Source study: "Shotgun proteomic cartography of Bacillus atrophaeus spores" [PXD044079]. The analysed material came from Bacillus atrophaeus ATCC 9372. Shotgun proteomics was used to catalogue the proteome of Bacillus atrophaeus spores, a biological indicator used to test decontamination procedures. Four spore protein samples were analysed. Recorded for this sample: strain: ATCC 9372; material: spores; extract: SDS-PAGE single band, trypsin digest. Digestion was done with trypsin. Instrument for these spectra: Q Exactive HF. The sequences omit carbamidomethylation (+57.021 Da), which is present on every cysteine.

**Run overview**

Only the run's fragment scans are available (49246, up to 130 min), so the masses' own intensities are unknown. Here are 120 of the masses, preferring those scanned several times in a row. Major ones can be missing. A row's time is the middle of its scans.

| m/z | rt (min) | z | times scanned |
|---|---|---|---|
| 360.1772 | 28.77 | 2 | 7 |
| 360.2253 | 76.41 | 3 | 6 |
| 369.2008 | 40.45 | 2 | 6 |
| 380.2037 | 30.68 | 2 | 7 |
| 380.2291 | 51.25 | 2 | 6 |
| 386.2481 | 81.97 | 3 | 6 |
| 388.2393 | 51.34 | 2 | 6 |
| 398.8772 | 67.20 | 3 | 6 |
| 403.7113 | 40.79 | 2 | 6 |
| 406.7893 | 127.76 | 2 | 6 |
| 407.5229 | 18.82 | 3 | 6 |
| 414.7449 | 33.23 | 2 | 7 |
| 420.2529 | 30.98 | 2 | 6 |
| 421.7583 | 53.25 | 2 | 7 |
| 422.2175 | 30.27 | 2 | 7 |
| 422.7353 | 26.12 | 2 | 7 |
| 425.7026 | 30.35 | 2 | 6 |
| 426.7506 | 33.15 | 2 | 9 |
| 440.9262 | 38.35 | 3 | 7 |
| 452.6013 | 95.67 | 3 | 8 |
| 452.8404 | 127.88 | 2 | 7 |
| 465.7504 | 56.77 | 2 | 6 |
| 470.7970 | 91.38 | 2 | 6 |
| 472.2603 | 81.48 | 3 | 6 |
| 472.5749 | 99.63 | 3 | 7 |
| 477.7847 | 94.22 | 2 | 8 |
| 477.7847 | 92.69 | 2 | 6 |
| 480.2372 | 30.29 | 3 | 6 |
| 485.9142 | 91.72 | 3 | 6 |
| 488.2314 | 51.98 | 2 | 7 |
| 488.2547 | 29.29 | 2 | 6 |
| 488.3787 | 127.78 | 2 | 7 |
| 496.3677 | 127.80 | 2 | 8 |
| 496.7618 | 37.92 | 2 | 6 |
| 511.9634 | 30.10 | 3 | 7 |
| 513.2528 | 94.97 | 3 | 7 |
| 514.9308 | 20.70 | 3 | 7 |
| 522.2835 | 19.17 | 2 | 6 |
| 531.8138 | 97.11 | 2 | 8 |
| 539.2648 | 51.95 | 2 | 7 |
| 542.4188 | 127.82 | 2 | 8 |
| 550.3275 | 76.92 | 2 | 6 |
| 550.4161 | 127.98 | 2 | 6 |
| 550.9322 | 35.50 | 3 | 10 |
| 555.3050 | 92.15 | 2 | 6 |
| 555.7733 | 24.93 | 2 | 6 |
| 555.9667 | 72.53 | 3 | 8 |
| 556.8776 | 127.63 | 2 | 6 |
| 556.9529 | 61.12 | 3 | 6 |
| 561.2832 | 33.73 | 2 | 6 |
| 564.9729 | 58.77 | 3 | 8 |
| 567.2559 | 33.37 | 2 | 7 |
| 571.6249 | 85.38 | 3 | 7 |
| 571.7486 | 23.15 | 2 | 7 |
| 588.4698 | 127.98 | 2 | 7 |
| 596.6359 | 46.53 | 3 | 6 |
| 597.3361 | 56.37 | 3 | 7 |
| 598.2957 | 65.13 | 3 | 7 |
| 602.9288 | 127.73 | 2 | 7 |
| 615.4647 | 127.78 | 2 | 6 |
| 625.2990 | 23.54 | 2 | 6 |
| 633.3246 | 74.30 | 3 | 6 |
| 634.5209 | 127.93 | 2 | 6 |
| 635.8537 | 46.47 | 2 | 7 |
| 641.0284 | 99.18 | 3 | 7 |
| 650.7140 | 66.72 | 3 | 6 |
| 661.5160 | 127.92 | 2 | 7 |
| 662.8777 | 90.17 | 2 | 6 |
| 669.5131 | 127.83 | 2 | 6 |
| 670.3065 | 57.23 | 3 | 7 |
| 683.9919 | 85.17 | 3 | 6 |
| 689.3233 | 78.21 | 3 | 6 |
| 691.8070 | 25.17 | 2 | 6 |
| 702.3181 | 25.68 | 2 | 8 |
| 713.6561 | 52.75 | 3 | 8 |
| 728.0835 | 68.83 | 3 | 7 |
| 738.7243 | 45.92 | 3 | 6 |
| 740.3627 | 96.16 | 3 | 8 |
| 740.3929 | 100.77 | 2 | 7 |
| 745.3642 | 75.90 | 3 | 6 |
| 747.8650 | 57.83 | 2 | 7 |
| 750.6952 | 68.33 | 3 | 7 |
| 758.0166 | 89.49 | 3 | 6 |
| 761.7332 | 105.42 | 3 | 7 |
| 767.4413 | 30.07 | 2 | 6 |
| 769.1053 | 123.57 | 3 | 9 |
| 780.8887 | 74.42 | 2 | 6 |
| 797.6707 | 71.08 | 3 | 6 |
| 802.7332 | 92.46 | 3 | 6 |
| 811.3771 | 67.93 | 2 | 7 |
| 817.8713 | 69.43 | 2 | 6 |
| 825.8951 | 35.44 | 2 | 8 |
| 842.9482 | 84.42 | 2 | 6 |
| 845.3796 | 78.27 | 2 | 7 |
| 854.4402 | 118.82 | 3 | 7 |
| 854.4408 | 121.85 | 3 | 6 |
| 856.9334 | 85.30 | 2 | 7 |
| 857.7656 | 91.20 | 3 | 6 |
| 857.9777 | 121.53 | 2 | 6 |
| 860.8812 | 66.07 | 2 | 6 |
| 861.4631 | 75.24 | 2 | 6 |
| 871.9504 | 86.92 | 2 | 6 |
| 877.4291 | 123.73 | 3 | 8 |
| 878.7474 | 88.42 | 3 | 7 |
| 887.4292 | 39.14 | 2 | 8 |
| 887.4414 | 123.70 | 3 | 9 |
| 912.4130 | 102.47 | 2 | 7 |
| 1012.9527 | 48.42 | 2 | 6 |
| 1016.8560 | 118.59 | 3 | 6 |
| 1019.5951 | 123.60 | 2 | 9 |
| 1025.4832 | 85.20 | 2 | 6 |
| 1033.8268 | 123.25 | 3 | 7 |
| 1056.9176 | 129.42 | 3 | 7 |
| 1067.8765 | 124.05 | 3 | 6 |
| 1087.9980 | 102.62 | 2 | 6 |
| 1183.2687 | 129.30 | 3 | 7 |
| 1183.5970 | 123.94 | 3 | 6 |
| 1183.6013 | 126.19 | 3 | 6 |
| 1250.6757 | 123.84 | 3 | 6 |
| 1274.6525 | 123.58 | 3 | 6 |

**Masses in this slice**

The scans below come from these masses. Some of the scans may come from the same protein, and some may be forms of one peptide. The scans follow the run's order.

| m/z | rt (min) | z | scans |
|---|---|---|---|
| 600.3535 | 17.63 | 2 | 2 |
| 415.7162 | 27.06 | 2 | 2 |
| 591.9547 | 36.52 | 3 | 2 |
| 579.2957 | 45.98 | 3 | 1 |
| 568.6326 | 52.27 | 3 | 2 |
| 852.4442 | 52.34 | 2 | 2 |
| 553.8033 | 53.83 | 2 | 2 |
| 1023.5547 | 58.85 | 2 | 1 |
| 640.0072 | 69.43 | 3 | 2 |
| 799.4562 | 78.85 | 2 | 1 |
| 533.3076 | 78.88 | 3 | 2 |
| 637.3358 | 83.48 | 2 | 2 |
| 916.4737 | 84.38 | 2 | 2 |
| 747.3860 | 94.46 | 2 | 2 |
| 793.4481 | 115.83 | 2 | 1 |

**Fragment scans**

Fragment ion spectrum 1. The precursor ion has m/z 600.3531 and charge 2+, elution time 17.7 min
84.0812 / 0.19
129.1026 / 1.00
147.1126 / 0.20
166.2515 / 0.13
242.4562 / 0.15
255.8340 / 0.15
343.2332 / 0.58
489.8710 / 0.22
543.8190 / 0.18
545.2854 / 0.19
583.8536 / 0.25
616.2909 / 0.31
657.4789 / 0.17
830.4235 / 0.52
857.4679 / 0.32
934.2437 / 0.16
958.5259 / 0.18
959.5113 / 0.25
First choice: LKKGEVSDPVK, very strong
Ions assigned: y(1)-H2O = 129.1026, y(3) = 343.2332, y(8) = 830.4235, b(8) = 857.4679, y(1) = 147.1126, Imm-K-NH3 = 84.0812, y(5) = 545.2854, y(10)++ = 543.8190, y(9) = 958.5259

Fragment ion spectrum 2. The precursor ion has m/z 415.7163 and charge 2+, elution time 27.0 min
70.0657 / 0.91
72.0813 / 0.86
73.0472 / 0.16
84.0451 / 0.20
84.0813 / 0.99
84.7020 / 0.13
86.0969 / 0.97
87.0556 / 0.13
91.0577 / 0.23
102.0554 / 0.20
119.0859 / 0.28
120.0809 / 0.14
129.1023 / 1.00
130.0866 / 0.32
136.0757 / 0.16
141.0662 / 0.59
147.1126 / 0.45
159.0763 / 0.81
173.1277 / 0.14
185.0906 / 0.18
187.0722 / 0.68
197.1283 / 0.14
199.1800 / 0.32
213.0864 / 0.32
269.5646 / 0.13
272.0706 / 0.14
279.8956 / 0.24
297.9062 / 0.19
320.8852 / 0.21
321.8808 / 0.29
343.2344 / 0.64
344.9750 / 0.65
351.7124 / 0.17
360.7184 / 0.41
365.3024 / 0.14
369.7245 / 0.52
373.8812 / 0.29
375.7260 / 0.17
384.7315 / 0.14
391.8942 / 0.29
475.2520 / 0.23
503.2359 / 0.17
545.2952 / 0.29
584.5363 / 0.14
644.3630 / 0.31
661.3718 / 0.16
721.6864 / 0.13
Compared with scan 1, the neutral mass is about 369.27 Da lighter. Shared peaks include scan 1's y(1), y(3) and y(5).
First choice: GEVSDPVK, very strong
Ions assigned: y(1)-H2O = 129.1023, Imm-K-NH3 = 84.0813, Imm-P = 70.0657, Imm-V = 72.0813, a(2) = 159.0763, b(2) = 187.0722, y(3) = 343.2344, y(1) = 147.1126, y(1)-NH3 = 130.0866, y(6) = 644.3630, y(5) = 545.2952, Imm-E-H2O = 84.0451, Imm-E = 102.0554

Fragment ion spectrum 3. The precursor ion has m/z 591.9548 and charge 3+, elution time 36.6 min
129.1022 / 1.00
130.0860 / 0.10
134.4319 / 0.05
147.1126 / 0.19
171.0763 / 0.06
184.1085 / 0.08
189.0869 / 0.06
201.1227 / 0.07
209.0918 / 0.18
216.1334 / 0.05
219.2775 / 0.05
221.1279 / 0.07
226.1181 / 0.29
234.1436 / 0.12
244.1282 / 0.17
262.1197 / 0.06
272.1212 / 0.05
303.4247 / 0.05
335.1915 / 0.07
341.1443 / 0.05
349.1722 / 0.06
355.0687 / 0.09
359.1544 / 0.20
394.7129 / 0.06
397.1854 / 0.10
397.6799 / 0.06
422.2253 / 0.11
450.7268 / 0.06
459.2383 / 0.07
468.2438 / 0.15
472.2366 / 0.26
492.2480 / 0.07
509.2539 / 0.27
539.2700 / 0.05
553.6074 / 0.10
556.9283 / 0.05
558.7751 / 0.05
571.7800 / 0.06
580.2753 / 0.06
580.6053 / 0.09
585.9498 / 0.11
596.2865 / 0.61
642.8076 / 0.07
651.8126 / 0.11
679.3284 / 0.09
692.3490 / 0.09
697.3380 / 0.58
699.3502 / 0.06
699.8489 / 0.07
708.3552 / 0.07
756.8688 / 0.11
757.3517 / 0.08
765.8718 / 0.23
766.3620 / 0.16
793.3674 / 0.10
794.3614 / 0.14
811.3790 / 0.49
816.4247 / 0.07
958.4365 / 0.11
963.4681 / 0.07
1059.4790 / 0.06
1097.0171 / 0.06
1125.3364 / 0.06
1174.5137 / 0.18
First choice: DKDLKDTFNTSSSTSK, very strong
Ions assigned: y(1)-H2O = 129.1022, y(6) = 596.2865, y(7) = 697.3380, y(8) = 811.3790, b(2)-H2O = 226.1181, y(5) = 509.2539, b(4) = 472.2366, y(14)++ = 765.8718, b(3) = 359.1544, y(1) = 147.1126, y(11) = 1174.5137, b(2) = 244.1282, y(8)-NH3 = 794.3614, y(2) = 234.1436, y(14)-H2O++ = 756.8688, precursor-H2O+++ = 585.9498, y(9) = 958.4365, y(12)++ = 651.8126, y(4) = 422.2253, y(8)-H2O++ = 397.1854, y(1)-NH3 = 130.0860, y(15)+++ = 553.6074, y(8)-H2O = 793.3674, y(7)-H2O = 679.3284, y(14)-NH3++ = 757.3517, y(13)++ = 708.3552, y(3) = 335.1915, y(13)-NH3++ = 699.8489, b(7) = 816.4247, y(12)-H2O++ = 642.8076, b(8) = 963.4681, internal FN = 262.1197, y(10) = 1059.4790, y(7)++ = 349.1722, b(3)-H2O++ = 171.0763, internal TS = 189.0869, y(8)-NH3++ = 397.6799, y(13)-H2O++ = 699.3502, b(9)++ = 539.2700, b(3)-H2O = 341.1443, a(2) = 216.1334

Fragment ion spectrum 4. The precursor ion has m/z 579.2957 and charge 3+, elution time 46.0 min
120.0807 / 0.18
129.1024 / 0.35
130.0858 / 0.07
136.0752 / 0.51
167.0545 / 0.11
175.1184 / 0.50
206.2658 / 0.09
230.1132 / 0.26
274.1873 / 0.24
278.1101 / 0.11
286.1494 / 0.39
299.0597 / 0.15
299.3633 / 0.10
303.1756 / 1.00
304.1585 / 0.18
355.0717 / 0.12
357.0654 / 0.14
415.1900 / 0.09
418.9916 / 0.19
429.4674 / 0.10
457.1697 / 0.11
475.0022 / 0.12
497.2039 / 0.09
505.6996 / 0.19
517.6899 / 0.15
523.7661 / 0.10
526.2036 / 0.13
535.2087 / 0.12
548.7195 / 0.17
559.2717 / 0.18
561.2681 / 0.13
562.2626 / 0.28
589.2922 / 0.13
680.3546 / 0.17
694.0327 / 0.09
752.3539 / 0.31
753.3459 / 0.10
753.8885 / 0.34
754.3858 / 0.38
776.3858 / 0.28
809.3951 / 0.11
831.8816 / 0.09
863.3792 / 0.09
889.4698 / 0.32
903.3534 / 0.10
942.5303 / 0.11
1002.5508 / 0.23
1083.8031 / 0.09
First choice: TQFGYHIIKNTEER, very strong
Ions assigned: Imm-Y = 136.0752, y(1) = 175.1184, y(2)-H2O = 286.1494, y(12)++ isotope = 754.3858, y(12)++ = 753.8885, y(7) = 889.4698, y(6) = 776.3858, b(2) = 230.1132, y(8) = 1002.5508, y(2) = 304.1585, Imm-F = 120.0807, y(11)++ = 680.3546, y(13)-NH3++ = 809.3951, y(3)-H2O = 415.1900

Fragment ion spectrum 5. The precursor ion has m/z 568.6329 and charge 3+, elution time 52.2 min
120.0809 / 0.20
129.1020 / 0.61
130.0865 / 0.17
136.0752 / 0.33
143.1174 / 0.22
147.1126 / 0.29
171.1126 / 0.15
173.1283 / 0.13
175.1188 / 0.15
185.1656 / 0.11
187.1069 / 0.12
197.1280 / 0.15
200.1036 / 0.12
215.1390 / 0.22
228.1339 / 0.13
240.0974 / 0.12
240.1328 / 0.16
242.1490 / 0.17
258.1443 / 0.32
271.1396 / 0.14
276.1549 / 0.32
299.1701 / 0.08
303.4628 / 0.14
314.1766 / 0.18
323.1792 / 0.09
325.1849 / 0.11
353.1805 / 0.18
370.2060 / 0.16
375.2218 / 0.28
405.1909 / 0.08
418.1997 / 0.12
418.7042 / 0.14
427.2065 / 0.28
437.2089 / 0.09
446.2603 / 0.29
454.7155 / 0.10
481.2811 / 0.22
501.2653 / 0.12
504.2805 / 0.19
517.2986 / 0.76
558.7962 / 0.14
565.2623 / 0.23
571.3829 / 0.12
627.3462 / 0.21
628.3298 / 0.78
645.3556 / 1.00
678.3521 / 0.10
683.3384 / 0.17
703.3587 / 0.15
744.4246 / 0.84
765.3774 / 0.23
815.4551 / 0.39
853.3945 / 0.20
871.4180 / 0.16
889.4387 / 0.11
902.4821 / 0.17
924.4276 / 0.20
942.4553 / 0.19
First choice: EQKLSDTSAVQAAVEK, very strong
Ions assigned: y(6) = 645.3556, y(7) = 744.4246, y(6)-NH3 = 628.3298, y(5) = 517.2986, y(1)-H2O = 129.1020, y(8) = 815.4551, y(2) = 276.1549, y(2)-H2O = 258.1443, y(4) = 446.2603, y(1) = 147.1126, y(3) = 375.2218, b(4)-H2O = 481.2811, internal AV-CO = 143.1174, y(6)-H2O = 627.3462, b(9)-H2O = 942.4553, y(6)-H2O++ = 314.1766, y(9) = 902.4821, internal AAV = 242.1490, y(1)-NH3 = 130.0865, b(6)-H2O = 683.3384, internal AVQA = 370.2060, b(8)-H2O = 871.4180, internal AV = 171.1126, internal QAA = 271.1396, internal VQ = 228.1339, internal QA = 200.1036, b(2)-H2O = 240.0974, b(8) = 889.4387, y(6)++ = 323.1792, internal AVQ = 299.1701

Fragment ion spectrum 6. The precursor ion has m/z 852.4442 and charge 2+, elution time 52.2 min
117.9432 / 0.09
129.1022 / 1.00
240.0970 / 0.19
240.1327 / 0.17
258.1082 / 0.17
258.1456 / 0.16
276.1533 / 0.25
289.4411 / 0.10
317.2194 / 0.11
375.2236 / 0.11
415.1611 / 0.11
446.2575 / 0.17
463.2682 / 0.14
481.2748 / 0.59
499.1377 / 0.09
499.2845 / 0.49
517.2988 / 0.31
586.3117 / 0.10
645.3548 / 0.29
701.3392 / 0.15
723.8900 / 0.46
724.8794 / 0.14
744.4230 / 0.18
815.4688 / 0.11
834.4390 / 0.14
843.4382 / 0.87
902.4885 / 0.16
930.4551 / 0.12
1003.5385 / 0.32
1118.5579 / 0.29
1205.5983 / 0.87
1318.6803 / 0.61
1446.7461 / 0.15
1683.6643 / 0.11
The same neutral mass as scan 5, in a different charge state and at about the same time. Shared peaks include that scan's y(2), y(3), y(4), y(5), y(6), y(7), y(8) and y(9).
First choice: EQKLSDTSAVQAAVEK, very strong
Ions assigned: y(1)-H2O = 129.1022, y(12) = 1205.5983, precursor-H2O++ = 843.4382, y(13) = 1318.6803, b(4)-H2O = 481.2748, b(4) = 499.2845, y(14)++ = 723.8900, y(10) = 1003.5385, y(5) = 517.2988, y(6) = 645.3548, y(11) = 1118.5579, y(2) = 276.1533, b(2)-H2O = 240.0970, y(7) = 744.4230, y(4) = 446.2575, b(2) = 258.1082, y(2)-H2O = 258.1456, y(9) = 902.4885, b(6) = 701.3392, y(8) = 815.4688, y(3) = 375.2236, b(5) = 586.3117

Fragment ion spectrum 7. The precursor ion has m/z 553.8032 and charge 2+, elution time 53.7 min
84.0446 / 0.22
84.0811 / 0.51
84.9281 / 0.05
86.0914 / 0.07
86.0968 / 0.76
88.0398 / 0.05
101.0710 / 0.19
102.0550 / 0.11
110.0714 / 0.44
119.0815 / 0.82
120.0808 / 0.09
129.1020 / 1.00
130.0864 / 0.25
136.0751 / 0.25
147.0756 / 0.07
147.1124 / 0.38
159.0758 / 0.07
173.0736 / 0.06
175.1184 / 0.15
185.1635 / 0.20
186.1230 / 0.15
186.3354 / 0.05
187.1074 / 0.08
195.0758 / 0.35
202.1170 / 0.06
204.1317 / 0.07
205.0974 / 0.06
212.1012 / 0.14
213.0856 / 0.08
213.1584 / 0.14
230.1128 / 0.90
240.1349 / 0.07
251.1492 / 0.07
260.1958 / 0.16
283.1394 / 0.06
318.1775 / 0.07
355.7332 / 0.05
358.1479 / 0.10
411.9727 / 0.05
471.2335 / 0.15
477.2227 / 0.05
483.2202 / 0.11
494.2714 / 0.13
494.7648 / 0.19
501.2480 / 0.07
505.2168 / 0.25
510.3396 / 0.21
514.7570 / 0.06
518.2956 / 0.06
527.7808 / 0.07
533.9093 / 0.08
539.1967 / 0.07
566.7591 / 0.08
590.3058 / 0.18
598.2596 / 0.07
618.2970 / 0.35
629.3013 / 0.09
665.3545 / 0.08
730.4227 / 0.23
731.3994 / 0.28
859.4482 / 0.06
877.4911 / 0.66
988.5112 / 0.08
Against scan 4, the neutral mass is about 629.27 Da lighter. The peaks in common include that scan's b(2). Shifted by that mass: that scan's y(6) to 147.1124 (y(1) here), y(7) to 260.1958 (y(2) here).
First choice: TQFGYHIIK, very strong
Ions assigned: y(1)-H2O = 129.1020, b(2) = 230.1128, Imm-L/I = 86.0968, y(7) = 877.4911, Imm-K-NH3 = 84.0811, Imm-H = 110.0714, y(1) = 147.1124, y(1)-NH3 = 130.0864, internal FGYH = 505.2168, Imm-Y = 136.0751, y(6) = 730.4227, Imm-Q-NH3 = 84.0446, y(4) = 510.3396, Imm-Q = 101.0710, y(8)-NH3++ = 494.7648, y(2) = 260.1958, internal GYHI = 471.2335, b(2)-H2O = 212.1012, internal GYH = 358.1479, Imm-F = 120.0808, b(2)-NH3 = 213.0856, internal HI = 251.1492, internal FG = 205.0974, a(2) = 202.1170

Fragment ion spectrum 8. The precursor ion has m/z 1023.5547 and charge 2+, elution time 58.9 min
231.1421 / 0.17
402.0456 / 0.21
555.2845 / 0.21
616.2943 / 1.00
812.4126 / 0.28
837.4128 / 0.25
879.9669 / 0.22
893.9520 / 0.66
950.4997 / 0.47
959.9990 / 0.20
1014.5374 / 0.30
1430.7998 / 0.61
First choice: KGEVSDPVKTQFGYHIIK, strong
Ions assigned: b(6) = 616.2943, b(16)++ = 893.9520, y(12) = 1430.7998, b(17)++ = 950.4997, precursor-H2O++ = 1014.5374, b(8) = 812.4126, b(15)++ = 837.4128

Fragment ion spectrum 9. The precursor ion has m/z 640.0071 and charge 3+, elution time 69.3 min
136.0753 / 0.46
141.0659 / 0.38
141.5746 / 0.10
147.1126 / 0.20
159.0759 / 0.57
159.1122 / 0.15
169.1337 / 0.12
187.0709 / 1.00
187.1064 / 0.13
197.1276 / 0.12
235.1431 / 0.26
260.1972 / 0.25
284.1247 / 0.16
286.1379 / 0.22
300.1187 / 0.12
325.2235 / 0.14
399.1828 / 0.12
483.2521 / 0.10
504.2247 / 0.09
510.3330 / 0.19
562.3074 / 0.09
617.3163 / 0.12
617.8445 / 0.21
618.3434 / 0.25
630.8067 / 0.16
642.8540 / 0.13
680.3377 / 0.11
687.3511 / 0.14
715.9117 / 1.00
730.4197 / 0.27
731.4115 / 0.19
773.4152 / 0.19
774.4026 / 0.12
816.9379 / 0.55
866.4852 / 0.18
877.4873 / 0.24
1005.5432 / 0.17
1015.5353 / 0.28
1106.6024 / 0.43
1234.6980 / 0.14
Against scan 7, the neutral mass is about 811.41 Da heavier. Recurring here: that scan's y(1), y(2), y(4), y(6) and y(7).
First choice: GEVSDPVKTQFGYHIIK, very strong
Ions assigned: b(2) = 187.0709, y(12)++ = 715.9117, a(2) = 159.0759, y(14)++ = 816.9379, Imm-Y = 136.0753, y(9) = 1106.6024, y(6) = 730.4197, y(10)++ isotope = 618.3434, y(2) = 260.1972, y(7) = 877.4873, b(3) = 286.1379, y(10)++ = 617.8445, y(1) = 147.1126, y(4) = 510.3330, y(13)++ = 773.4152, y(15)++ = 866.4852, y(8) = 1005.5432, internal VS-CO = 159.1122, internal PVK = 325.2235, y(10) = 1234.6980, internal VS = 187.1064, internal SDP = 300.1187, internal PV = 197.1276, internal PV-CO = 169.1337, internal VSDP = 399.1828

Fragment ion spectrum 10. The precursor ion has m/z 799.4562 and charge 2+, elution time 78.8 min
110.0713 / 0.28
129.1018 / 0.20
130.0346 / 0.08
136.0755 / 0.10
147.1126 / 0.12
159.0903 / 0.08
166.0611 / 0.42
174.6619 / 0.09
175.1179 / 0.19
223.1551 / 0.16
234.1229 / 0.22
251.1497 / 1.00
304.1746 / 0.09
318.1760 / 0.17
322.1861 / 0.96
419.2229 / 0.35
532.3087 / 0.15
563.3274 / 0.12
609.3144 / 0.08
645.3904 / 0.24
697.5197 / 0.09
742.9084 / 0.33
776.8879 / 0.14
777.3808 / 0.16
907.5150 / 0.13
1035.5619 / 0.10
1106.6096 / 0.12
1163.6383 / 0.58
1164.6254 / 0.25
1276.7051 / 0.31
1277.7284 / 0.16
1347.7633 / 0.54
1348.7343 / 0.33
First choice: IHALGAQYVLITGGGK, very strong
Ions assigned: b(2) = 251.1497, b(3) = 322.1861, y(12) = 1163.6383, y(14) = 1347.7633, y(5) = 419.2229, y(15)++ = 742.9084, y(13) = 1276.7051, Imm-H = 110.0713, y(7) = 645.3904, y(1)-H2O = 129.1018, y(4) = 318.1760, a(2) = 223.1551, y(6) = 532.3087, y(9) = 907.5150, b(6) = 563.3274, y(11) = 1106.6096, y(1) = 147.1126, Imm-Y = 136.0755, b(3)-H2O = 304.1746

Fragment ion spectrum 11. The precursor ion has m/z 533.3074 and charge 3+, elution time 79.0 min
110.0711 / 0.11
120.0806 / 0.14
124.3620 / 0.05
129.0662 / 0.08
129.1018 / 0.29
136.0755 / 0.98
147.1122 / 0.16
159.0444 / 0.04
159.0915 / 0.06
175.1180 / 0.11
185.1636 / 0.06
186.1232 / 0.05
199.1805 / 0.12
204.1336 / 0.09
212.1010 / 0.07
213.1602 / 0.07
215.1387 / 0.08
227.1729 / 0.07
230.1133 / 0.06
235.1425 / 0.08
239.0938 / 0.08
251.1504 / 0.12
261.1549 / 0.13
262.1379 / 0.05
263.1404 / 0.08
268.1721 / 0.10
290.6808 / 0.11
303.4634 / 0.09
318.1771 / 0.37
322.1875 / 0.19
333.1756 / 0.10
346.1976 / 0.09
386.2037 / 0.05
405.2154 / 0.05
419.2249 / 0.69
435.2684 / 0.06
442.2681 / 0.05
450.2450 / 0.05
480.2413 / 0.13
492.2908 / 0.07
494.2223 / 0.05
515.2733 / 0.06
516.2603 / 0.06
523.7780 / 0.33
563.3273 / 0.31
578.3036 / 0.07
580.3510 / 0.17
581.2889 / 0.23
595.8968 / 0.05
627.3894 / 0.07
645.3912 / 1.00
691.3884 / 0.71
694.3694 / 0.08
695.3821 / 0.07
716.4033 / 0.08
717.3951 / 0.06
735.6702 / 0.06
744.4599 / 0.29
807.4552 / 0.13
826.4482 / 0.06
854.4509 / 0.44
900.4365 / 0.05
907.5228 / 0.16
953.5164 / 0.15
Same neutral mass as scan 10, at another charge and at about the same time. Shared peaks include scan 10's b(2), b(3), b(6), y(1), y(4), y(5), y(7) and y(9).
First choice: IHALGAQYVLITGGGK, very strong
Ions assigned: y(7) = 645.3912, Imm-Y = 136.0755, b(7) = 691.3884, y(5) = 419.2249, b(8) = 854.4509, y(4) = 318.1771, b(6) = 563.3273, y(1)-H2O = 129.1018, y(8) = 744.4599, b(3) = 322.1875, y(9) = 907.5228, y(1) = 147.1122, b(9) = 953.5164, y(3) = 261.1549, internal LI-CO = 199.1805, b(2) = 251.1504, Imm-H = 110.0711, y(2) = 204.1336, b(7)++ = 346.1976, internal IT = 215.1387, internal GA = 129.0662, internal YV-CO = 235.1425, internal YV = 263.1404, internal VL = 213.1602, b(5) = 492.2908, internal LI = 227.1729, b(4) = 435.2684, internal VL-CO = 185.1636, b(15)-H2O++ = 717.3951, y(2)-H2O = 186.1232

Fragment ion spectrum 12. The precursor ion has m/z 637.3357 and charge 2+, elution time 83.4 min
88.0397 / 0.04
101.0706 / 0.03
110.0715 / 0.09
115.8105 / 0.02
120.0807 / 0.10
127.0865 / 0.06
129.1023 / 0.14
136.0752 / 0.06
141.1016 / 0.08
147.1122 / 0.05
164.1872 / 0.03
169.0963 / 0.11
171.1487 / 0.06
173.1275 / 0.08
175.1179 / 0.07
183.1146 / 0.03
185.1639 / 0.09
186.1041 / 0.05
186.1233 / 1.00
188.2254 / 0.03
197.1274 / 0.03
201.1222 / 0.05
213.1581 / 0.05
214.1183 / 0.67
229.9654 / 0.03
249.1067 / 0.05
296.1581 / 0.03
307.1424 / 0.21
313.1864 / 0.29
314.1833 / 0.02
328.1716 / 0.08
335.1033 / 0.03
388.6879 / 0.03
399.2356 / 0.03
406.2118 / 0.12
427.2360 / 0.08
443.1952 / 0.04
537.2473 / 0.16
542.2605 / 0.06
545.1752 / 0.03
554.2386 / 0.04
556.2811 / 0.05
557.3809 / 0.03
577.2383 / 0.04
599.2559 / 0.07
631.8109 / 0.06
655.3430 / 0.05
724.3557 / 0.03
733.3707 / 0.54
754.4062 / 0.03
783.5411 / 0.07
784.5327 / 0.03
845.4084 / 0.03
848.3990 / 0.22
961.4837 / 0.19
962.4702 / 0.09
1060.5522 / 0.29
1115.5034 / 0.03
First choice: NVVIDPVMVCK, very strong
Ions assigned: a(2) = 186.1233, b(2) = 214.1183, y(6) = 733.3707, b(3) = 313.1864, y(9) = 1060.5522, y(7) = 848.3990, y(2) = 307.1424, y(8) = 961.4837, y(4) = 537.2473, y(1)-H2O = 129.1023, y(3) = 406.2118, internal VI-CO = 185.1639, internal PVMV = 427.2360, y(1) = 147.1122, internal VI = 213.1581, internal DPVM = 443.1952, Imm-D = 88.0397, internal PV = 197.1274, b(3)-NH3 = 296.1581

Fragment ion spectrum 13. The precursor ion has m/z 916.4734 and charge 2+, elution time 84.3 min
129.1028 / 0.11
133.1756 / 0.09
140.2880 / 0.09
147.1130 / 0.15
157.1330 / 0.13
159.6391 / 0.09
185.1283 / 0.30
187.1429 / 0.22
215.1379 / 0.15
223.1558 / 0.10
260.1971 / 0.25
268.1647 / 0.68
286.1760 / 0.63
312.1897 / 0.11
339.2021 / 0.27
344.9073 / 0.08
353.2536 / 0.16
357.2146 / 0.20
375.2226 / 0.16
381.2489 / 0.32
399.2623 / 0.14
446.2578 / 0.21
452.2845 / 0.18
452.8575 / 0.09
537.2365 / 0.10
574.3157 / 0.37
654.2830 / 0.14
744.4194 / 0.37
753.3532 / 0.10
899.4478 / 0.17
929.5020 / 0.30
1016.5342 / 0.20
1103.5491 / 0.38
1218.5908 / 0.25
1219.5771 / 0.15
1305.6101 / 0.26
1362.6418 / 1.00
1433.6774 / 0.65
First choice: ALTIAGSDSSGGAGIQADLK, very strong
Ions assigned: y(15) = 1362.6418, b(3)-H2O = 268.1647, y(16) = 1433.6774, b(3) = 286.1760, y(12) = 1103.5491, y(5) = 574.3157, y(7) = 744.4194, b(4)-H2O = 381.2489, b(2) = 185.1283, y(10) = 929.5020, y(14) = 1305.6101, y(13) = 1218.5908, y(2) = 260.1971, internal LT-CO = 187.1429, y(4) = 446.2578, y(11) = 1016.5342, y(3)-H2O = 357.2146, b(5)-H2O = 452.2845, y(3) = 375.2226, internal LT = 215.1379, y(1) = 147.1130, b(4) = 399.2623, a(2) = 157.1330, y(1)-H2O = 129.1028

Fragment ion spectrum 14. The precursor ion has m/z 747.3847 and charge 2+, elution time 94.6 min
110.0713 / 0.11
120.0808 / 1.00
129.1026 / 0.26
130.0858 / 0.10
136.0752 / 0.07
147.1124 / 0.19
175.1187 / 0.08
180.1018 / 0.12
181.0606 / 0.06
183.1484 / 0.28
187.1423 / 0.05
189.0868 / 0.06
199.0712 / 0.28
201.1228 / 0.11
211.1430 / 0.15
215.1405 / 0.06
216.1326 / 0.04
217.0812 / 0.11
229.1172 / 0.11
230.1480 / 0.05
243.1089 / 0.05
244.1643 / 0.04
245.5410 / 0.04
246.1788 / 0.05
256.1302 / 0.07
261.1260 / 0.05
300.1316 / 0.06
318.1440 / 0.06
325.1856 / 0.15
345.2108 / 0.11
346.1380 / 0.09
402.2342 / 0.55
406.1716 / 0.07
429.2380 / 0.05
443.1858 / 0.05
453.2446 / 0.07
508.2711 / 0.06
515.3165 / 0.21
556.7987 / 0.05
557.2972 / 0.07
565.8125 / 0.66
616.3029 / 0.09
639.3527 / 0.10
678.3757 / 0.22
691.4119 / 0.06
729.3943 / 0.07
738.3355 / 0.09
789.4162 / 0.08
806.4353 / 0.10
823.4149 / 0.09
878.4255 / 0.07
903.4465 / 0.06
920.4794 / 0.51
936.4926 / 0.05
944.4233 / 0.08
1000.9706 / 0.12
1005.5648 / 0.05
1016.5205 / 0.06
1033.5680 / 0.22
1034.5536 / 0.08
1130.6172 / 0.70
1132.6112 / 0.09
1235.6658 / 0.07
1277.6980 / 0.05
First choice: ESFPLNQYIGPTK, very strong
Ions assigned: Imm-F = 120.0808, y(10) = 1130.6172, y(10)++ = 565.8125, y(4) = 402.2342, y(8) = 920.4794, b(2)-H2O = 199.0712, internal PL-CO = 183.1484, y(1)-H2O = 129.1026, y(9) = 1033.5680, y(6) = 678.3757, y(5) = 515.3165, y(1) = 147.1124, internal PLN = 325.1856, internal PL = 211.1430, y(3) = 345.2108, b(2) = 217.0812, y(1)-NH3 = 130.0858, y(7) = 806.4353, y(11)++ = 639.3527, b(3)-H2O = 346.1380, internal PLNQY = 616.3029, y(7)-NH3 = 789.4162, y(10)-NH3++ = 557.2972, internal NQY = 406.1716, internal GPT = 256.1302, internal PLNQ = 453.2446, Imm-Y = 136.0752, internal PLNQYI = 729.3943, a(2) = 189.0868, y(8)-NH3 = 903.4465, internal NQ = 243.1089, y(2)-H2O = 230.1480, b(4)-H2O = 443.1858, y(11) = 1277.6980

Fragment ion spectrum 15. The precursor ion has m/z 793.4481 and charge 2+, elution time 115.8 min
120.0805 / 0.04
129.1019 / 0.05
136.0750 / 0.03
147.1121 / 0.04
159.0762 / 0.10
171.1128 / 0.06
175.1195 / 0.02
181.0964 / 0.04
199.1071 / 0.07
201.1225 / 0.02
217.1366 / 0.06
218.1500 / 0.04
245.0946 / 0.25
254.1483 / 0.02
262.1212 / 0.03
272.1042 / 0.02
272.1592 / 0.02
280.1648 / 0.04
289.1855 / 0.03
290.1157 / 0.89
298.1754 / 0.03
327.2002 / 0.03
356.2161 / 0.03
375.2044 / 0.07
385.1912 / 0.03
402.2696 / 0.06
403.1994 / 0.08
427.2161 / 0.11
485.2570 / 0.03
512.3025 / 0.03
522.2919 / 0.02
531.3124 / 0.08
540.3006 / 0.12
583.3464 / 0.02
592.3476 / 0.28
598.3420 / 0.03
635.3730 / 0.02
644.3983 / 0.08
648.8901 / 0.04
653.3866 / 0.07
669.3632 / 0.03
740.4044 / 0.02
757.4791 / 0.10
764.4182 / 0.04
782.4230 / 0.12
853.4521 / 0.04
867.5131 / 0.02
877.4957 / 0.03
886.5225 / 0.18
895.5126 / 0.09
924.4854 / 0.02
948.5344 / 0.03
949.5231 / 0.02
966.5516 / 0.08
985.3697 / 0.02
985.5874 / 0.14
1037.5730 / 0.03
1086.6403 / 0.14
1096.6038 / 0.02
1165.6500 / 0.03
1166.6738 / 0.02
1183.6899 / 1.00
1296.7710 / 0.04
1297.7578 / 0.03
First choice: TGMLPTVEIIELAAK, very strong
Ions assigned: y(11) = 1183.6899, b(3) = 290.1157, y(11)++ = 592.3476, y(8) = 886.5225, y(9) = 985.5874, y(10) = 1086.6403, internal PTVEI = 540.3006, internal PTVE = 427.2161, b(2) = 159.0762, y(7) = 757.4791, b(4) = 403.1994, y(6) = 644.3983, y(5) = 531.3124, a(4) = 375.2044, internal PTVEII = 653.3866, internal PT = 199.1071, y(4) = 402.2696, internal PT-CO = 171.1128, y(1)-H2O = 129.1019, internal PTV-H2O = 280.1648, y(12) = 1296.7710, y(2) = 218.1500, y(12)++ = 648.8901, y(1) = 147.1121, internal PT-H2O = 181.0964, b(10)-H2O = 1037.5730, y(3) = 289.1855, internal PTV = 298.1754, a(3) = 262.1212, b(4)-H2O = 385.1912, internal EII = 356.2161, internal EIIE = 485.2570, y(2)-NH3 = 201.1225, b(3)-H2O = 272.1042, b(9)-H2O = 924.4854, y(11)-H2O++ = 583.3464, y(3)-NH3 = 272.1592

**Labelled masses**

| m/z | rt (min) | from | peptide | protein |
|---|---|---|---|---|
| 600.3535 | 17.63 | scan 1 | LKKGEVSDPVK | prsA |
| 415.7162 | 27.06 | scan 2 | GEVSDPVK | prsA |
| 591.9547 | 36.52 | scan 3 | DKDLKDTFNTSSSTSK | prsA |
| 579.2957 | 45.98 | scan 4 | TQFGYHIIKNTEER | prsA |
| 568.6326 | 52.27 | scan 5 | EQKLSDTSAVQAAVEK | prsA |
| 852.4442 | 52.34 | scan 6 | EQKLSDTSAVQAAVEK | prsA |
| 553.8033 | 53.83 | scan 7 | TQFGYHIIK | prsA |
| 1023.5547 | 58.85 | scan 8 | KGEVSDPVKTQFGYHIIK | prsA |
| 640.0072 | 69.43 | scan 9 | GEVSDPVKTQFGYHIIK | prsA |
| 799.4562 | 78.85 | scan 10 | IHALGAQYVLITGGGK | pyridoxal kinase (A0ABM5M2L7) |
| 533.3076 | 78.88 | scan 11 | IHALGAQYVLITGGGK | pyridoxal kinase (A0ABM5M2L7) |
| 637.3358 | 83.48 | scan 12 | NVVIDPVMVCK | pyridoxal kinase (A0ABM5M2L7) |
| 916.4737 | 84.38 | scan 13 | ALTIAGSDSSGGAGIQADLK | pyridoxal kinase (A0ABM5M2L7) |
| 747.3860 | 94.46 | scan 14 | ESFPLNQYIGPTK | pyridoxal kinase (A0ABM5M2L7) |
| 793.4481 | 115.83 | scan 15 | TGMLPTVEIIELAAK | pyridoxal kinase (A0ABM5M2L7) |

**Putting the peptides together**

- Scans 1, 2, 3, 4, 5, 6, 7, 8 and 9: 8 peptides of Foldase protein PrsA (prsA, A0ABM5LUI5). These scans cover residues 203-227, 243-258 and 269-284 of its 284 residues.
- Scans 10, 11, 12, 13, 14 and 15: 5 peptides of pyridoxal kinase (BATR1942_16900, A0ABM5M2L7). These scans cover residues 6-25, 80-94, 103-113, 167-182 and 249-261 of its 270 residues.